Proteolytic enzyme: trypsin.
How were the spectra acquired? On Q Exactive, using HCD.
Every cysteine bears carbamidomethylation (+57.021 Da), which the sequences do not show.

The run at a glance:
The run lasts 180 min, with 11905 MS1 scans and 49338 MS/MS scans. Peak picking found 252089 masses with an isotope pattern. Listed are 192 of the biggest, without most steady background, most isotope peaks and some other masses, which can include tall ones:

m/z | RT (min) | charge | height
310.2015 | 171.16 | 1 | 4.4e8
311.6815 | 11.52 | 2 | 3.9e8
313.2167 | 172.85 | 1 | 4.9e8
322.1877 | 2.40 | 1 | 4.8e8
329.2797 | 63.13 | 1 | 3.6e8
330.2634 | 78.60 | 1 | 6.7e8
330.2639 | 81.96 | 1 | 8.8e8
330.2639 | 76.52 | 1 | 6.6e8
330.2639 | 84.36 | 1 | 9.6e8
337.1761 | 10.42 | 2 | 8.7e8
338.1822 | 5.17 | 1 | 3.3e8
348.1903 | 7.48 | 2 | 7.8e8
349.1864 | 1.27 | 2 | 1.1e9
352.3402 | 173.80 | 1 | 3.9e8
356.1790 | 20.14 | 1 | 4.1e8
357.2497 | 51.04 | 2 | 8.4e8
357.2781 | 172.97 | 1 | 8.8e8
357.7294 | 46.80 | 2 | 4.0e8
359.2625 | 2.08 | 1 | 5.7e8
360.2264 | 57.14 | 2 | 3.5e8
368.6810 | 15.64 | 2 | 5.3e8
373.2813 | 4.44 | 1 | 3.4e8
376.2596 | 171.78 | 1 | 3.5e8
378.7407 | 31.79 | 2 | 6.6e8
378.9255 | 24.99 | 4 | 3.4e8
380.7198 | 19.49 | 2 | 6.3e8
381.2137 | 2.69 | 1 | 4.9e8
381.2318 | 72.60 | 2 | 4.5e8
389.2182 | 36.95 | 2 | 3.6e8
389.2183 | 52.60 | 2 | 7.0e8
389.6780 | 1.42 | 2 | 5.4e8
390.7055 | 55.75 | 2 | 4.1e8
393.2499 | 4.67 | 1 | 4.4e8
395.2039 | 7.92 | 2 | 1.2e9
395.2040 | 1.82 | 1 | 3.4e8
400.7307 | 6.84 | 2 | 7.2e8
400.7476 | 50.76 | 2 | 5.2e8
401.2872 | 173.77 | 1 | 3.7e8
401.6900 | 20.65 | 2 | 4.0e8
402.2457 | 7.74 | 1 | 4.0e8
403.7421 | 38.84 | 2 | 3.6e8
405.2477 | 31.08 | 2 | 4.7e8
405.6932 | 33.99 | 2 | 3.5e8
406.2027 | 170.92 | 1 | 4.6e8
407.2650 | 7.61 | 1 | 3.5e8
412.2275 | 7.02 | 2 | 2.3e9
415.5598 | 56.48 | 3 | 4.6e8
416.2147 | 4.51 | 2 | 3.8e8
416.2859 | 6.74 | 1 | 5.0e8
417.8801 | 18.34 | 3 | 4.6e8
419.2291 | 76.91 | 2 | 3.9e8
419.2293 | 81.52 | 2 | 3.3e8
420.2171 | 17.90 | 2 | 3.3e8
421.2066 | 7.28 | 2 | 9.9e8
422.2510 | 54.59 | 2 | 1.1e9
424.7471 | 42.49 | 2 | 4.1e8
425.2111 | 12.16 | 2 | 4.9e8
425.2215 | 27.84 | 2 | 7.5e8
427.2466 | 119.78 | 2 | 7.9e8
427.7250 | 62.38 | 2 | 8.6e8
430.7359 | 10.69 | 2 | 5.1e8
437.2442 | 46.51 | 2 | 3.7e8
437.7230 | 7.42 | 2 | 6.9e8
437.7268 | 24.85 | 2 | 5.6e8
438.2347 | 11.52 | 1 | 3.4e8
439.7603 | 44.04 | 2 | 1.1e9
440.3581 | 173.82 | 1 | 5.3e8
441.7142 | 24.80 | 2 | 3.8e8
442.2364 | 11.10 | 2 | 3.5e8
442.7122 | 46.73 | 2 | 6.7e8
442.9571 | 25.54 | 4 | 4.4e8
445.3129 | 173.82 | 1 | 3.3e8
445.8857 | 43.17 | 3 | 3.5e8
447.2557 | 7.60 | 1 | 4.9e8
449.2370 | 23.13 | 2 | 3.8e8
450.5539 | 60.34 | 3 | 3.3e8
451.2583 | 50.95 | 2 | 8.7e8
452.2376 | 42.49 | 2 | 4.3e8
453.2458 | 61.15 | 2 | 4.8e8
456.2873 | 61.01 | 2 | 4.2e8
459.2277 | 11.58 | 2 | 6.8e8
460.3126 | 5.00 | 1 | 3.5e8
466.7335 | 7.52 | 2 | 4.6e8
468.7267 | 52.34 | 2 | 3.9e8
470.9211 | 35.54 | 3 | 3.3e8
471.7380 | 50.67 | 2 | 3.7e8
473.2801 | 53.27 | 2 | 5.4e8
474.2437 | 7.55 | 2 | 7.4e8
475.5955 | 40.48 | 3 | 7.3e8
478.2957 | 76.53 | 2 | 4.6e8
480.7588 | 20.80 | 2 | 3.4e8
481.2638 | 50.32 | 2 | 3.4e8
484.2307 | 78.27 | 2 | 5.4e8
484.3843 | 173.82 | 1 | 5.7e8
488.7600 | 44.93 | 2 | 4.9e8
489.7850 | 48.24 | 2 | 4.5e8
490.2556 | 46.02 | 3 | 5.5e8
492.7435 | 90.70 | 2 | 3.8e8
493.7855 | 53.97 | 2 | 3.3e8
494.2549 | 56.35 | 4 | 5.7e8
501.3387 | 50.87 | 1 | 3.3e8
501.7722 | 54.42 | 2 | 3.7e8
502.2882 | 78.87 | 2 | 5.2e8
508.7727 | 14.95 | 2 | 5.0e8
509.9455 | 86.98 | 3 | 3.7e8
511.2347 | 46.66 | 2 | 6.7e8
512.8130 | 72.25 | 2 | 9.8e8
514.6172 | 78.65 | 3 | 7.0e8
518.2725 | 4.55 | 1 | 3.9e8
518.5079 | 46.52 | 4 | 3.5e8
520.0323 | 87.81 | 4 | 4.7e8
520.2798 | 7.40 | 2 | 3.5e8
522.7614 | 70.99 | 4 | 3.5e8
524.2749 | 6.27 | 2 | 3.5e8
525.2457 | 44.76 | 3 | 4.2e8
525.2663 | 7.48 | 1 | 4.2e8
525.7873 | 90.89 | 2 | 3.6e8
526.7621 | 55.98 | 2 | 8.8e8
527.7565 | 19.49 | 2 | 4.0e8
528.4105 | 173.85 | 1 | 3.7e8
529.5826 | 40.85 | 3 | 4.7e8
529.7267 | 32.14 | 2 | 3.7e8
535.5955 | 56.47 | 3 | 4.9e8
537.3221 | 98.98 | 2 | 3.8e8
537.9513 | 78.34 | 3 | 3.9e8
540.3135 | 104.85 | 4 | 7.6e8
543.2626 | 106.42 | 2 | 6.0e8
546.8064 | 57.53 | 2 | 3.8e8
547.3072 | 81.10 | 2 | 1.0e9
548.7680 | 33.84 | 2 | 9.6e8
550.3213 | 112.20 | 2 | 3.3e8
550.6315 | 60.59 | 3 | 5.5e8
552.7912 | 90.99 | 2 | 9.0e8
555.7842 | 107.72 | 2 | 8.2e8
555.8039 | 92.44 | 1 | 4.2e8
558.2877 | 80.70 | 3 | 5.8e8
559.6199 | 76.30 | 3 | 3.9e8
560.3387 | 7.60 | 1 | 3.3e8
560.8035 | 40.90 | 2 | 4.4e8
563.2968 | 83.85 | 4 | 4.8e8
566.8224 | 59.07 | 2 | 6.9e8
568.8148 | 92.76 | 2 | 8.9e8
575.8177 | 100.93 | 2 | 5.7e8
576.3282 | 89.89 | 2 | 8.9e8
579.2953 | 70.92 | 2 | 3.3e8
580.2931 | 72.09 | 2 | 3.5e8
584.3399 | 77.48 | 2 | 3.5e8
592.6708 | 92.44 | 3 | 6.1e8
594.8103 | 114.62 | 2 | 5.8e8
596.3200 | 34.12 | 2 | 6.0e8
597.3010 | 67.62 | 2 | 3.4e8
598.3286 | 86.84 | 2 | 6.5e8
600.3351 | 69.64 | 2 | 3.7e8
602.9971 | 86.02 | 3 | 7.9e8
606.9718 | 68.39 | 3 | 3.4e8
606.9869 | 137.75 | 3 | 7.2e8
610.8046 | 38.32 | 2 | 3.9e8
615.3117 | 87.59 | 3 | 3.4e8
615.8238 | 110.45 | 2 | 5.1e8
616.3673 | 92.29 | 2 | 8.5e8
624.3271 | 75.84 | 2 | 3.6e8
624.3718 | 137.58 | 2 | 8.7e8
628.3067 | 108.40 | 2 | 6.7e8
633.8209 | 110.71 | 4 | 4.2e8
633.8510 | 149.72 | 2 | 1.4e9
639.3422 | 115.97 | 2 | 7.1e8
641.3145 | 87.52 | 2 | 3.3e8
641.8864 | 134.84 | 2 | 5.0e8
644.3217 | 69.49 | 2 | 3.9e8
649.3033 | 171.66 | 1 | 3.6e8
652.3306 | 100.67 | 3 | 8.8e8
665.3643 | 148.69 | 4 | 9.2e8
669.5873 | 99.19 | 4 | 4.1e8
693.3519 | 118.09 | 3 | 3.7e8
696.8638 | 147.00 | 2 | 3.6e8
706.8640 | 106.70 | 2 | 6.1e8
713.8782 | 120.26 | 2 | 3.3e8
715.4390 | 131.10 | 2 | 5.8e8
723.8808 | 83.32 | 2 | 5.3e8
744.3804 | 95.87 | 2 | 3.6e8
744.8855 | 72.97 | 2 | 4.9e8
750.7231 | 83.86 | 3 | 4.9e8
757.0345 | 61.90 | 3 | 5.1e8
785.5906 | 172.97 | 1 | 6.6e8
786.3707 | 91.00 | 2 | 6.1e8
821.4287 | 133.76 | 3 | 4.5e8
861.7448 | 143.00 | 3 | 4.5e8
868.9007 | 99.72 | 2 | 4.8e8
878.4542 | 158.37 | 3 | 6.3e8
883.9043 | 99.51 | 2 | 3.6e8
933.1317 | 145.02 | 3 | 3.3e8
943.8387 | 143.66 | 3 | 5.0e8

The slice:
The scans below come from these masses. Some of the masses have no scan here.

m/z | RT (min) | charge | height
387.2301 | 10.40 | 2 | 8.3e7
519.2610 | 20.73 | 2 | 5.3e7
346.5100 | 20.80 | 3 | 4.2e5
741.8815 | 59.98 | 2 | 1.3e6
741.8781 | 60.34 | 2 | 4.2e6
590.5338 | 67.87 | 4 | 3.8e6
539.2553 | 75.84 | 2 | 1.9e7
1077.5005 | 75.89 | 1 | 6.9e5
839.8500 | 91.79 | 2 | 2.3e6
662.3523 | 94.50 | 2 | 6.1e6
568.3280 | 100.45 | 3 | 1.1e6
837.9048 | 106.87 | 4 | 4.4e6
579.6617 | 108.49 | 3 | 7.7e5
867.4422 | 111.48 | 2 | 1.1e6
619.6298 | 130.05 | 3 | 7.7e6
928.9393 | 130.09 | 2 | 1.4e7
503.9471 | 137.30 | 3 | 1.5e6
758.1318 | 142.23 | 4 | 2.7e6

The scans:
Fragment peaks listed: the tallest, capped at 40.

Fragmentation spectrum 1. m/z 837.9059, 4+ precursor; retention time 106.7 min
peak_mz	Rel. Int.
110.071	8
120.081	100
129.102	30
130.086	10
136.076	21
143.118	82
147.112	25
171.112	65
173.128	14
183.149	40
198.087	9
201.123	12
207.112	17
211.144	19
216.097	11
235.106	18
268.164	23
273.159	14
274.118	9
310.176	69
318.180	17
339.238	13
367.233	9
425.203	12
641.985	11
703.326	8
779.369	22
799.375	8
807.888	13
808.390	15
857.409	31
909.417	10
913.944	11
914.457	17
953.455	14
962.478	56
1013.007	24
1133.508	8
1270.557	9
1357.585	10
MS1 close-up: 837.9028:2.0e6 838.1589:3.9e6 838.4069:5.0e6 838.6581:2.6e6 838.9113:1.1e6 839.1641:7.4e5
Proposed peptide: AVFSGFNTEGNTVTPLGVSISHSHAGENIDYK - 0.90
Explained peaks: 147.112 (y1+) | 310.176 (y2+) | 425.203 (y3+) | 909.417 (y8+) | 1133.508 (y10+) | 1270.557 (y11+) | 779.369 (y14++) | 857.409 (y16++) | 913.944 (y17++) | 962.478 (y18++) | 641.985 (y18+++) | 1013.007 (y19++) | 171.112 (b2+) | 318.180 (b3+) | 953.455 (b9+) | 129.102 (y1-H2O+) | 130.086 (y1-NH3+) | 143.118 (a2+) | 173.128 (internal TV-CO) | 183.149 (internal PL-CO) | 198.087 (internal NT-H2O) | 201.123 (internal TV) | 207.112 (internal FS-CO) | 211.144 (internal PL) | 216.097 (internal NT) | 235.106 (internal FS) | 268.164 (internal PLG) | 367.233 (internal PLGV) | 110.071 (imm. H) | 120.081 (imm. F) | 136.076 (imm. Y)

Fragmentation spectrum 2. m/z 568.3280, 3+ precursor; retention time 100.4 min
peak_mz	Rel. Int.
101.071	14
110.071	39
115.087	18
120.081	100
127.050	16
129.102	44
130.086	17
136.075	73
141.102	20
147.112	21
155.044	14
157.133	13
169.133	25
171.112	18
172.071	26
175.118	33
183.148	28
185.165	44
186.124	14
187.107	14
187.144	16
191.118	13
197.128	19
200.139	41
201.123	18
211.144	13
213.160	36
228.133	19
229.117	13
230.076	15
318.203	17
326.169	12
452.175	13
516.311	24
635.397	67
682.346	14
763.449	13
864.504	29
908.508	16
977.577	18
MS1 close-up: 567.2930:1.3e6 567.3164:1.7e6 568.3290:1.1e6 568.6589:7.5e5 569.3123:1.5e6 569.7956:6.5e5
Proposed peptide: GNNDLLVLTQPHIIR - 0.90
Explained peaks: 175.118 (y1+) | 635.397 (y5+) | 318.203 (y5++) | 763.449 (y6+) | 864.504 (y7+) | 977.577 (y8+) | 172.071 (b2+) | 155.044 (b2-NH3+) | 101.071 (imm. Q) | 110.071 (imm. H)

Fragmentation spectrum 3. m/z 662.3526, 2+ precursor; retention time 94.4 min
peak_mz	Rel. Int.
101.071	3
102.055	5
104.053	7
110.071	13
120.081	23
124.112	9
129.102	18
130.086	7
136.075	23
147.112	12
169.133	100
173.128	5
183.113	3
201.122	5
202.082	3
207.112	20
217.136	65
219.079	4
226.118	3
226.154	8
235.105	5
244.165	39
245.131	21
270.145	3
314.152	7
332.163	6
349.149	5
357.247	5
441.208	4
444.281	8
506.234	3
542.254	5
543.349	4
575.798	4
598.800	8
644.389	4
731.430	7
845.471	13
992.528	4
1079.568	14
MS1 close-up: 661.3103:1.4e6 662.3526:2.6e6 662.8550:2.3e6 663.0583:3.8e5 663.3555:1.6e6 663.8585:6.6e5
Proposed peptide: LMSFNSTVSLPK - 0.99
Explained peaks: 147.112 (y1+) | 244.165 (y2+) | 357.247 (y3+) | 444.281 (y4+) | 543.349 (y5+) | 644.389 (y6+) | 731.430 (y7+) | 845.471 (y8+) | 992.528 (y9+) | 1079.568 (y10+) | 245.131 (b2+) | 332.163 (b3+) | 129.102 (y1-H2O+) | 130.086 (y1-NH3+) | 226.154 (y2-H2O+) | 314.152 (b3-H2O+) | 217.136 (a2+) | 173.128 (internal TV-CO) | 183.113 (internal TV-H2O) | 201.122 (internal TV) | 202.082 (internal NS) | 207.112 (internal SF-CO) | 219.079 (internal MS) | 235.105 (internal SF) | 349.149 (internal SFN) | 104.053 (imm. M) | 120.081 (imm. F)

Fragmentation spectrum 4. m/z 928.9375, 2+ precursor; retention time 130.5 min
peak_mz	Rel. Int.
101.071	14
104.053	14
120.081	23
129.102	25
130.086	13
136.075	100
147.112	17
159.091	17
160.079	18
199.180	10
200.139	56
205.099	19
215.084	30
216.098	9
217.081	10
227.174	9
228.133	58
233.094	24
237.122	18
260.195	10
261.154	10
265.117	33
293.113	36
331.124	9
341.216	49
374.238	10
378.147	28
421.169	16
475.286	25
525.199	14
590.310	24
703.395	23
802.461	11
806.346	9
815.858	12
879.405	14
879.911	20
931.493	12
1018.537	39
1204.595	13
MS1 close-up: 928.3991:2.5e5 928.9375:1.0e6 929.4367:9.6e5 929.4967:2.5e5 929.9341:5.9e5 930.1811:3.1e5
Proposed peptide: MTYEQWSEVIDTNLK - 0.99
Explained peaks: 147.112 (y1+) | 260.195 (y2+) | 374.238 (y3+) | 475.286 (y4+) | 590.310 (y5+) | 703.395 (y6+) | 802.461 (y7+) | 1018.537 (y9+) | 233.094 (b2+) | 525.199 (b4+) | 129.102 (y1-H2O+) | 130.086 (y1-NH3+) | 215.084 (b2-H2O+) | 378.147 (b3-H2O+) | 205.099 (a2+) | 200.139 (internal NL-CO) | 216.098 (internal TN) | 217.081 (internal SE) | 228.133 (internal NL) | 237.122 (internal TY-CO) | 265.117 (internal TY) | 293.113 (internal YE) | 331.124 (internal DTN) | 421.169 (internal YEQ) | 101.071 (imm. Q) | 104.053 (imm. M) | 136.075 (imm. Y) | 159.091 (imm. W)

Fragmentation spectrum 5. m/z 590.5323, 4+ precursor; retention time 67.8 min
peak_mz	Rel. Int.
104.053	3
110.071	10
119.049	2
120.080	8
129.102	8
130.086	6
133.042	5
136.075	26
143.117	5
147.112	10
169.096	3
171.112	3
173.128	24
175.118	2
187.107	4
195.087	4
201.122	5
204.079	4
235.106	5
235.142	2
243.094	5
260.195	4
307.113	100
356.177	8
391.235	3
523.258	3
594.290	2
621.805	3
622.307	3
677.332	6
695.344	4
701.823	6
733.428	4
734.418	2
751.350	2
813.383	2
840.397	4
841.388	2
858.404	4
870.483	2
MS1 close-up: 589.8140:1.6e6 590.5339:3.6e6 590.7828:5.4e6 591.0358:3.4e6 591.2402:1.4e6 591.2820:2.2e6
Proposed peptide: SLGHQATYVCADDAHGTAIMLK - 0.99
Explained peaks: 147.112 (y1+) | 260.195 (y2+) | 391.235 (y3+) | 733.428 (y7+) | 870.483 (y8+) | 621.805 (y12++) | 701.823 (y13++) | 751.350 (y14++) | 201.122 (b2+) | 523.258 (b5+) | 594.290 (b6+) | 695.344 (b7+) | 858.404 (b8+) | 129.102 (y1-H2O+) | 130.086 (y1-NH3+) | 677.332 (b7-H2O+) | 840.397 (b8-H2O+) | 841.388 (b8-NH3+) | 173.128 (a2+) | 143.117 (internal LG-CO) | 171.112 (internal LG) | 195.087 (internal GH) | 104.053 (imm. M) | 110.071 (imm. H) | 133.042 (imm. C(cam)) | 136.075 (imm. Y) | 622.307 (y12++ 13C)

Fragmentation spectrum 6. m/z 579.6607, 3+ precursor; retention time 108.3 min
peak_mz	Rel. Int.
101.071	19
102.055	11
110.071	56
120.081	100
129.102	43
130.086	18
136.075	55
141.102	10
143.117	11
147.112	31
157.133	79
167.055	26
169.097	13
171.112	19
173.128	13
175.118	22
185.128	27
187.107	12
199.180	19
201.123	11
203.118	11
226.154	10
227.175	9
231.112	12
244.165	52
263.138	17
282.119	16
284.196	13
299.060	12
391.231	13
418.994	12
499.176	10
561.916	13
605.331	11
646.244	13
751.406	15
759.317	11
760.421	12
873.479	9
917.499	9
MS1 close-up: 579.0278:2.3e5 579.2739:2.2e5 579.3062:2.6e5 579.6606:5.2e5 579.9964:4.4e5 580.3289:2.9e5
Proposed peptide: ALQSGHILGAAIDVFPK - 0.90
Explained peaks: 147.112 (y1+) | 244.165 (y2+) | 391.231 (y3+) | 605.331 (y5+) | 917.499 (y9+) | 185.128 (b2+) | 129.102 (y1-H2O+) | 130.086 (y1-NH3+) | 226.154 (y2-H2O+) | 157.133 (a2+) | 143.117 (internal LG-CO) | 171.112 (internal LG) | 199.180 (internal IL-CO) | 227.175 (internal IL) | 282.119 (internal SGH) | 284.196 (internal ILG) | 101.071 (imm. Q) | 110.071 (imm. H) | 120.081 (imm. F)

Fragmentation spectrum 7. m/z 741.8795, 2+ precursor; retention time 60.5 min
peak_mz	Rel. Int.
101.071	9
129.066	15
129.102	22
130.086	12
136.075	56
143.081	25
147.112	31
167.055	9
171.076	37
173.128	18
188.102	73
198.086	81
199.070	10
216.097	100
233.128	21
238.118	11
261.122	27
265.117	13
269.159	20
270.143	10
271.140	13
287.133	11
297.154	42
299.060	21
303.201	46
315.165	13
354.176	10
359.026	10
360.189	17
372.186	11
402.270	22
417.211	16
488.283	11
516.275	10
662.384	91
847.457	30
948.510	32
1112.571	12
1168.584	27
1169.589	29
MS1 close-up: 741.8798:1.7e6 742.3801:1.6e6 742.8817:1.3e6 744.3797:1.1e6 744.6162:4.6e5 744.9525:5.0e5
Proposed peptide: NTVGYTGQPYVGVK - 0.99
Explained peaks: 147.112 (y1+) | 303.201 (y3+) | 402.270 (y4+) | 662.384 (y6+) | 847.457 (y8+) | 948.510 (y9+) | 1168.584 (y11+) | 216.097 (b2+) | 315.165 (b3+) | 372.186 (b4+) | 129.102 (y1-H2O+) | 130.086 (y1-NH3+) | 198.086 (b2-H2O+) | 199.070 (b2-NH3+) | 297.154 (b3-H2O+) | 354.176 (b4-H2O+) | 188.102 (a2+) | 233.128 (internal PY-CO) | 261.122 (internal PY) | 265.117 (internal YT) | 287.133 (internal TGQ) | 360.189 (internal PYV) | 417.211 (internal PYVG) | 101.071 (imm. Q) | 136.075 (imm. Y) | 1169.589 (y11+ 13C)

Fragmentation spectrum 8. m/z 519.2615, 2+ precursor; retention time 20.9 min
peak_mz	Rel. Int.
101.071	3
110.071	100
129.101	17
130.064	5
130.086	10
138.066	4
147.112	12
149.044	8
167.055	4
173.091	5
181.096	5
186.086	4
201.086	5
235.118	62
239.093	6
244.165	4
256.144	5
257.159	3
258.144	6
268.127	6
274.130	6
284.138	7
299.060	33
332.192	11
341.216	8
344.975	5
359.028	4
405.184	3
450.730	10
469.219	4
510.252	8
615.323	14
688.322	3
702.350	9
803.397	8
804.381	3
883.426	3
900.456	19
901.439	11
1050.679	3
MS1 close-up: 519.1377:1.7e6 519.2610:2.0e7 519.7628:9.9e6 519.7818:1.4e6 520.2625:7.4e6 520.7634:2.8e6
Proposed peptide: HPTSPWGQK - 0.99
Explained peaks: 147.112 (y1+) | 332.192 (y3+) | 615.323 (y5+) | 702.350 (y6+) | 803.397 (y7+) | 900.456 (y8+) | 450.730 (y8++) | 235.118 (b2+) | 129.101 (y1-H2O+) | 130.086 (y1-NH3+) | 257.159 (y2-H2O+) | 258.144 (y2-NH3+) | 883.426 (y8-NH3+) | 405.184 (b4-H2O+) | 688.322 (b6-H2O+) | 510.252 (precursor-H2O++) | 186.086 (internal GQ) | 256.144 (internal PW-CO) | 284.138 (internal PW) | 469.219 (internal PWGQ) | 101.071 (imm. Q) | 110.071 (imm. H)

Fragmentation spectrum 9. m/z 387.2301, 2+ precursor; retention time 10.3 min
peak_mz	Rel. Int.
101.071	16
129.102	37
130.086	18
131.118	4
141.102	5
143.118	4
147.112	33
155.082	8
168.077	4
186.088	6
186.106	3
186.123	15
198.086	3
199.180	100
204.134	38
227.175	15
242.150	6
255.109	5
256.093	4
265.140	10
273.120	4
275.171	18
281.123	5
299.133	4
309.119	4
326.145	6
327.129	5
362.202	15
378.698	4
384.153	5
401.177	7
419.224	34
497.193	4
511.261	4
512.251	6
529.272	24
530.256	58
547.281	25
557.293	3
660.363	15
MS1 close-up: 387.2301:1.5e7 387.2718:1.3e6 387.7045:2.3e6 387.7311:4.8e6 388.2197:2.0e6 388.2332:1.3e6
Proposed peptide: LLQGSAGK - 0.99
Explained peaks: 147.112 (y1+) | 204.134 (y2+) | 275.171 (y3+) | 362.202 (y4+) | 419.224 (y5+) | 547.281 (y6+) | 660.363 (y7+) | 227.175 (b2+) | 129.102 (y1-H2O+) | 130.086 (y1-NH3+) | 186.123 (y2-H2O+) | 529.272 (y6-H2O+) | 530.256 (y6-NH3+) | 265.140 (y6-H2O++) | 199.180 (a2+) | 186.088 (internal QG) | 242.150 (internal LQ) | 255.109 (internal QGS-H2O) | 273.120 (internal QGS) | 101.071 (imm. Q)

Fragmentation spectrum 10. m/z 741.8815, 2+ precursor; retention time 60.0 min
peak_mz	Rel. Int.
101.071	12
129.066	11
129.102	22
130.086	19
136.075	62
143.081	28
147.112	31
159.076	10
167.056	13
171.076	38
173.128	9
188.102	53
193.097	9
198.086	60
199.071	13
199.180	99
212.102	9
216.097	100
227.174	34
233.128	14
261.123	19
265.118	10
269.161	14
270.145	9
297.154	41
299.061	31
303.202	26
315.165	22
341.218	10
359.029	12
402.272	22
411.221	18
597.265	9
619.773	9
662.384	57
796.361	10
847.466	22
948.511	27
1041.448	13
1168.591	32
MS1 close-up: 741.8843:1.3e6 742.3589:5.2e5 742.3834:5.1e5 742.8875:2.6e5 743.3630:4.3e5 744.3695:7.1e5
Same precursor as scan 7. The peaks in common include scan 7's b3+, y1+, y3+, y4+, y6+, y8+, y9+ and y11+.
Proposed peptide: NTVGYTGQPYVGVK - 0.99
Explained peaks: 147.112 (y1+) | 303.202 (y3+) | 402.272 (y4+) | 662.384 (y6+) | 847.466 (y8+) | 948.511 (y9+) | 1168.591 (y11+) | 216.097 (b2+) | 315.165 (b3+) | 129.102 (y1-H2O+) | 130.086 (y1-NH3+) | 198.086 (b2-H2O+) | 199.071 (b2-NH3+) | 297.154 (b3-H2O+) | 188.102 (a2+) | 159.076 (internal TG) | 233.128 (internal PY-CO) | 261.123 (internal PY) | 265.118 (internal YT) | 101.071 (imm. Q) | 136.075 (imm. Y)

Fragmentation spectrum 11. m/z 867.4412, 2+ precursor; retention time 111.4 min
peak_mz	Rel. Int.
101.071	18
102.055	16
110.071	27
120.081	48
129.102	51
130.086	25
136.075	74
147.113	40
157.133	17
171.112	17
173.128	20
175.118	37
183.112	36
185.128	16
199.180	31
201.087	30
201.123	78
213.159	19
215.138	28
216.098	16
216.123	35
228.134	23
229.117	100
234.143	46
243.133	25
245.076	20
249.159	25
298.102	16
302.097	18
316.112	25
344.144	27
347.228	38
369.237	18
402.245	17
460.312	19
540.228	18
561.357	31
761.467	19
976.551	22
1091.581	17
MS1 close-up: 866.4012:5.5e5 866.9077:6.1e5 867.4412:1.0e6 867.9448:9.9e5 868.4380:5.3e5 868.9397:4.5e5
Proposed peptide: IDLDDADSQSITLLSK - 0.99
Explained peaks: 147.113 (y1+) | 234.143 (y2+) | 347.228 (y3+) | 460.312 (y4+) | 561.357 (y5+) | 761.467 (y7+) | 976.551 (y9+) | 1091.581 (y10+) | 229.117 (b2+) | 129.102 (y1-H2O+) | 130.086 (y1-NH3+) | 201.123 (a2+) | 302.097 (internal DDA) | 344.144 (internal DLD) | 101.071 (imm. Q)

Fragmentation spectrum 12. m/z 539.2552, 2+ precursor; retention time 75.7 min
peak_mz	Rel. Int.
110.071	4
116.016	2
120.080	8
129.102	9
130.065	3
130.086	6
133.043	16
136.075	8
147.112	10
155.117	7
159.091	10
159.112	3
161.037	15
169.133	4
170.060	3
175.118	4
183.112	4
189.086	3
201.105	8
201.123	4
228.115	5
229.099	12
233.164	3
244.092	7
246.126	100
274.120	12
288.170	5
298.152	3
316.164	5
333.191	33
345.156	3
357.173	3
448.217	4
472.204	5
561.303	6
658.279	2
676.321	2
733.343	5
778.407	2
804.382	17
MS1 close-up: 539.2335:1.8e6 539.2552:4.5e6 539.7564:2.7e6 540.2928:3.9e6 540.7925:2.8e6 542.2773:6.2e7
Proposed peptide: CIAGDLDWK - 0.99
Explained peaks: 147.112 (y1+) | 333.191 (y2+) | 448.217 (y3+) | 561.303 (y4+) | 676.321 (y5+) | 733.343 (y6+) | 804.382 (y7+) | 274.120 (b2+) | 345.156 (b3+) | 129.102 (y1-H2O+) | 130.086 (y1-NH3+) | 316.164 (y2-NH3+) | 133.043 (a1+) | 246.126 (a2+) | 244.092 (internal AGD) | 357.173 (internal IAGD) | 159.091 (imm. W)

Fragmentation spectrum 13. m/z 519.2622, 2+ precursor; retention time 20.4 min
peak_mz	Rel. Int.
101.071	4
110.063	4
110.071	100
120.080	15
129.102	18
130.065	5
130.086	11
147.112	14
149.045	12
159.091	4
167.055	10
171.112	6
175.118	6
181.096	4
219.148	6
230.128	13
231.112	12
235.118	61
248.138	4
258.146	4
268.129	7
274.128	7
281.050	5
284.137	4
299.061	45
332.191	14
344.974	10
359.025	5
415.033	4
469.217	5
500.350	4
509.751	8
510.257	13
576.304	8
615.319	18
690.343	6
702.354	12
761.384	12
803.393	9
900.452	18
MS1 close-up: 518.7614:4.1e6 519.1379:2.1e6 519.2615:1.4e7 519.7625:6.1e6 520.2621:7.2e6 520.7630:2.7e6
The same precursor as scan 8. Recurring here: that scan's b2+, y1+, y3+, y5+, y6+, y7+ and y8+.
Proposed peptide: HPTSPWGQK - 0.99
Explained peaks: 147.112 (y1+) | 332.191 (y3+) | 615.319 (y5+) | 702.354 (y6+) | 803.393 (y7+) | 900.452 (y8+) | 235.118 (b2+) | 129.102 (y1-H2O+) | 130.086 (y1-NH3+) | 258.146 (y2-NH3+) | 510.257 (precursor-H2O++) | 284.137 (internal PW) | 469.217 (internal PWGQ) | 101.071 (imm. Q) | 110.071 (imm. H) | 159.091 (imm. W)

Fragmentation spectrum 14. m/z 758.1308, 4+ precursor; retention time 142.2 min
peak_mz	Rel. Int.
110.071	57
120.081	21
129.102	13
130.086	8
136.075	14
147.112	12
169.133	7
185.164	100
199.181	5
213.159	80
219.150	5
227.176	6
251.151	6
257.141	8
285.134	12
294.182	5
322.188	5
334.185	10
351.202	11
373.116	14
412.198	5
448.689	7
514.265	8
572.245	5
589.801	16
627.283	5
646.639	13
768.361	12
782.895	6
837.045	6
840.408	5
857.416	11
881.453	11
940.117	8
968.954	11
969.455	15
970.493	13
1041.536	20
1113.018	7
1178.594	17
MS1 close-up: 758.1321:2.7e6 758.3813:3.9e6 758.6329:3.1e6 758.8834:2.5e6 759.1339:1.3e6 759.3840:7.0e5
Proposed peptide: IVIPVHFTGEPCDMAAIHALSQQYGFK - 0.90
Explained peaks: 147.112 (y1+) | 294.182 (y2+) | 351.202 (y3+) | 514.265 (y4+) | 857.416 (y7+) | 970.493 (y8+) | 1041.536 (y9+) | 1178.594 (y10+) | 589.801 (y10++) | 782.895 (y14++) | 840.408 (y15++) | 968.954 (y17++) | 213.159 (b2+) | 129.102 (y1-H2O+) | 130.086 (y1-NH3+) | 185.164 (a2+) | 251.151 (internal IH) | 257.141 (internal HF-CO) | 285.134 (internal HF) | 322.188 (internal AIH) | 334.185 (internal PVH) | 373.116 (internal PCD) | 110.071 (imm. H) | 120.081 (imm. F) | 136.075 (imm. Y) | 969.455 (y17++ 13C)

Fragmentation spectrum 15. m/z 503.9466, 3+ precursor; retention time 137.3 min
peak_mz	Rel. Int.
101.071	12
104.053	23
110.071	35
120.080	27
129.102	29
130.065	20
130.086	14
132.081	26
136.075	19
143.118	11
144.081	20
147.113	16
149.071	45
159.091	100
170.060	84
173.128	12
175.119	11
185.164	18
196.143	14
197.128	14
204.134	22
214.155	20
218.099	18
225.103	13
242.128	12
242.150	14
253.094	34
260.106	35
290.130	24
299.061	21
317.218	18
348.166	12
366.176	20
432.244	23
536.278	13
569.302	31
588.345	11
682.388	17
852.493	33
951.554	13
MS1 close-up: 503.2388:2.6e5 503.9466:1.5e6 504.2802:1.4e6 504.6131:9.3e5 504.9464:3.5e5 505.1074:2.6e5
Proposed peptide: WMQLVGLIHDLGK - 0.99
Explained peaks: 147.113 (y1+) | 204.134 (y2+) | 317.218 (y3+) | 432.244 (y4+) | 569.302 (y5+) | 682.388 (y6+) | 852.493 (y8+) | 951.554 (y9+) | 129.102 (y1-H2O+) | 130.086 (y1-NH3+) | 588.345 (y11-NH3++) | 290.130 (a2+) | 366.176 (internal IHD) | 101.071 (imm. Q) | 104.053 (imm. M) | 110.071 (imm. H) | 159.091 (imm. W)

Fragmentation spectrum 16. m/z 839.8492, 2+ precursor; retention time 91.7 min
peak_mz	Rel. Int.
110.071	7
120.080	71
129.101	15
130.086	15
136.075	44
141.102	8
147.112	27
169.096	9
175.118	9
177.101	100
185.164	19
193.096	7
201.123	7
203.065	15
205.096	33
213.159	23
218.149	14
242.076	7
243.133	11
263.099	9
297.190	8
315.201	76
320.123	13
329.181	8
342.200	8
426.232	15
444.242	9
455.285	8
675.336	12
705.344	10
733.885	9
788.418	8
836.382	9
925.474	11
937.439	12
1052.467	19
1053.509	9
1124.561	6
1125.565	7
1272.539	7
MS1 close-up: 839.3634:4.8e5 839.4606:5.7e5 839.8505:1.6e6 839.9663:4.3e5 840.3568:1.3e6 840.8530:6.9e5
Proposed peptide: GFDSGYDTMNFEPAK - 0.90
Explained peaks: 147.112 (y1+) | 218.149 (y2+) | 315.201 (y3+) | 444.242 (y4+) | 705.344 (y6+) | 937.439 (y8+) | 1052.467 (y9+) | 1272.539 (y11+) | 205.096 (b2+) | 320.123 (b3+) | 129.101 (y1-H2O+) | 130.086 (y1-NH3+) | 201.123 (y2-NH3+) | 297.190 (y3-H2O+) | 426.232 (y4-H2O+) | 177.101 (a2+) | 141.102 (internal PA-CO) | 169.096 (internal PA) | 203.065 (internal DS) | 263.099 (internal FD) | 120.080 (imm. F) | 136.075 (imm. Y)

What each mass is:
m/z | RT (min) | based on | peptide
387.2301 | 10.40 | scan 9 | LLQGSAGK
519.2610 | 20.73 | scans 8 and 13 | HPTSPWGQK
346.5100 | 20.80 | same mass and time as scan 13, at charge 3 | HPTSPWGQK
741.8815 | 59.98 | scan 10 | NTVGYTGQPYVGVK
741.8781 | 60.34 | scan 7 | NTVGYTGQPYVGVK
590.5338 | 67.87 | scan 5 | SLGHQATYVCADDAHGTAIMLK
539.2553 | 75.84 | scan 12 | CIAGDLDWK
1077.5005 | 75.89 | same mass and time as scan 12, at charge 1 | CIAGDLDWK
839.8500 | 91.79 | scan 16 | GFDSGYDTMNFEPAK
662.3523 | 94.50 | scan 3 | LMSFNSTVSLPK
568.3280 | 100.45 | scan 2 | GNNDLLVLTQPHIIR
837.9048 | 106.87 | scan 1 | AVFSGFNTEGNTVTPLGVSISHSHAGENIDYK
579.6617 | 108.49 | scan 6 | ALQSGHILGAAIDVFPK
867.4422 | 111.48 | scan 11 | IDLDDADSQSITLLSK
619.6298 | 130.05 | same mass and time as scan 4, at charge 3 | MTYEQWSEVIDTNLK
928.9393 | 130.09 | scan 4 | MTYEQWSEVIDTNLK
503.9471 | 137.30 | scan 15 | WMQLVGLIHDLGK
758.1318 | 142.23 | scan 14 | IVIPVHFTGEPCDMAAIHALSQQYGFK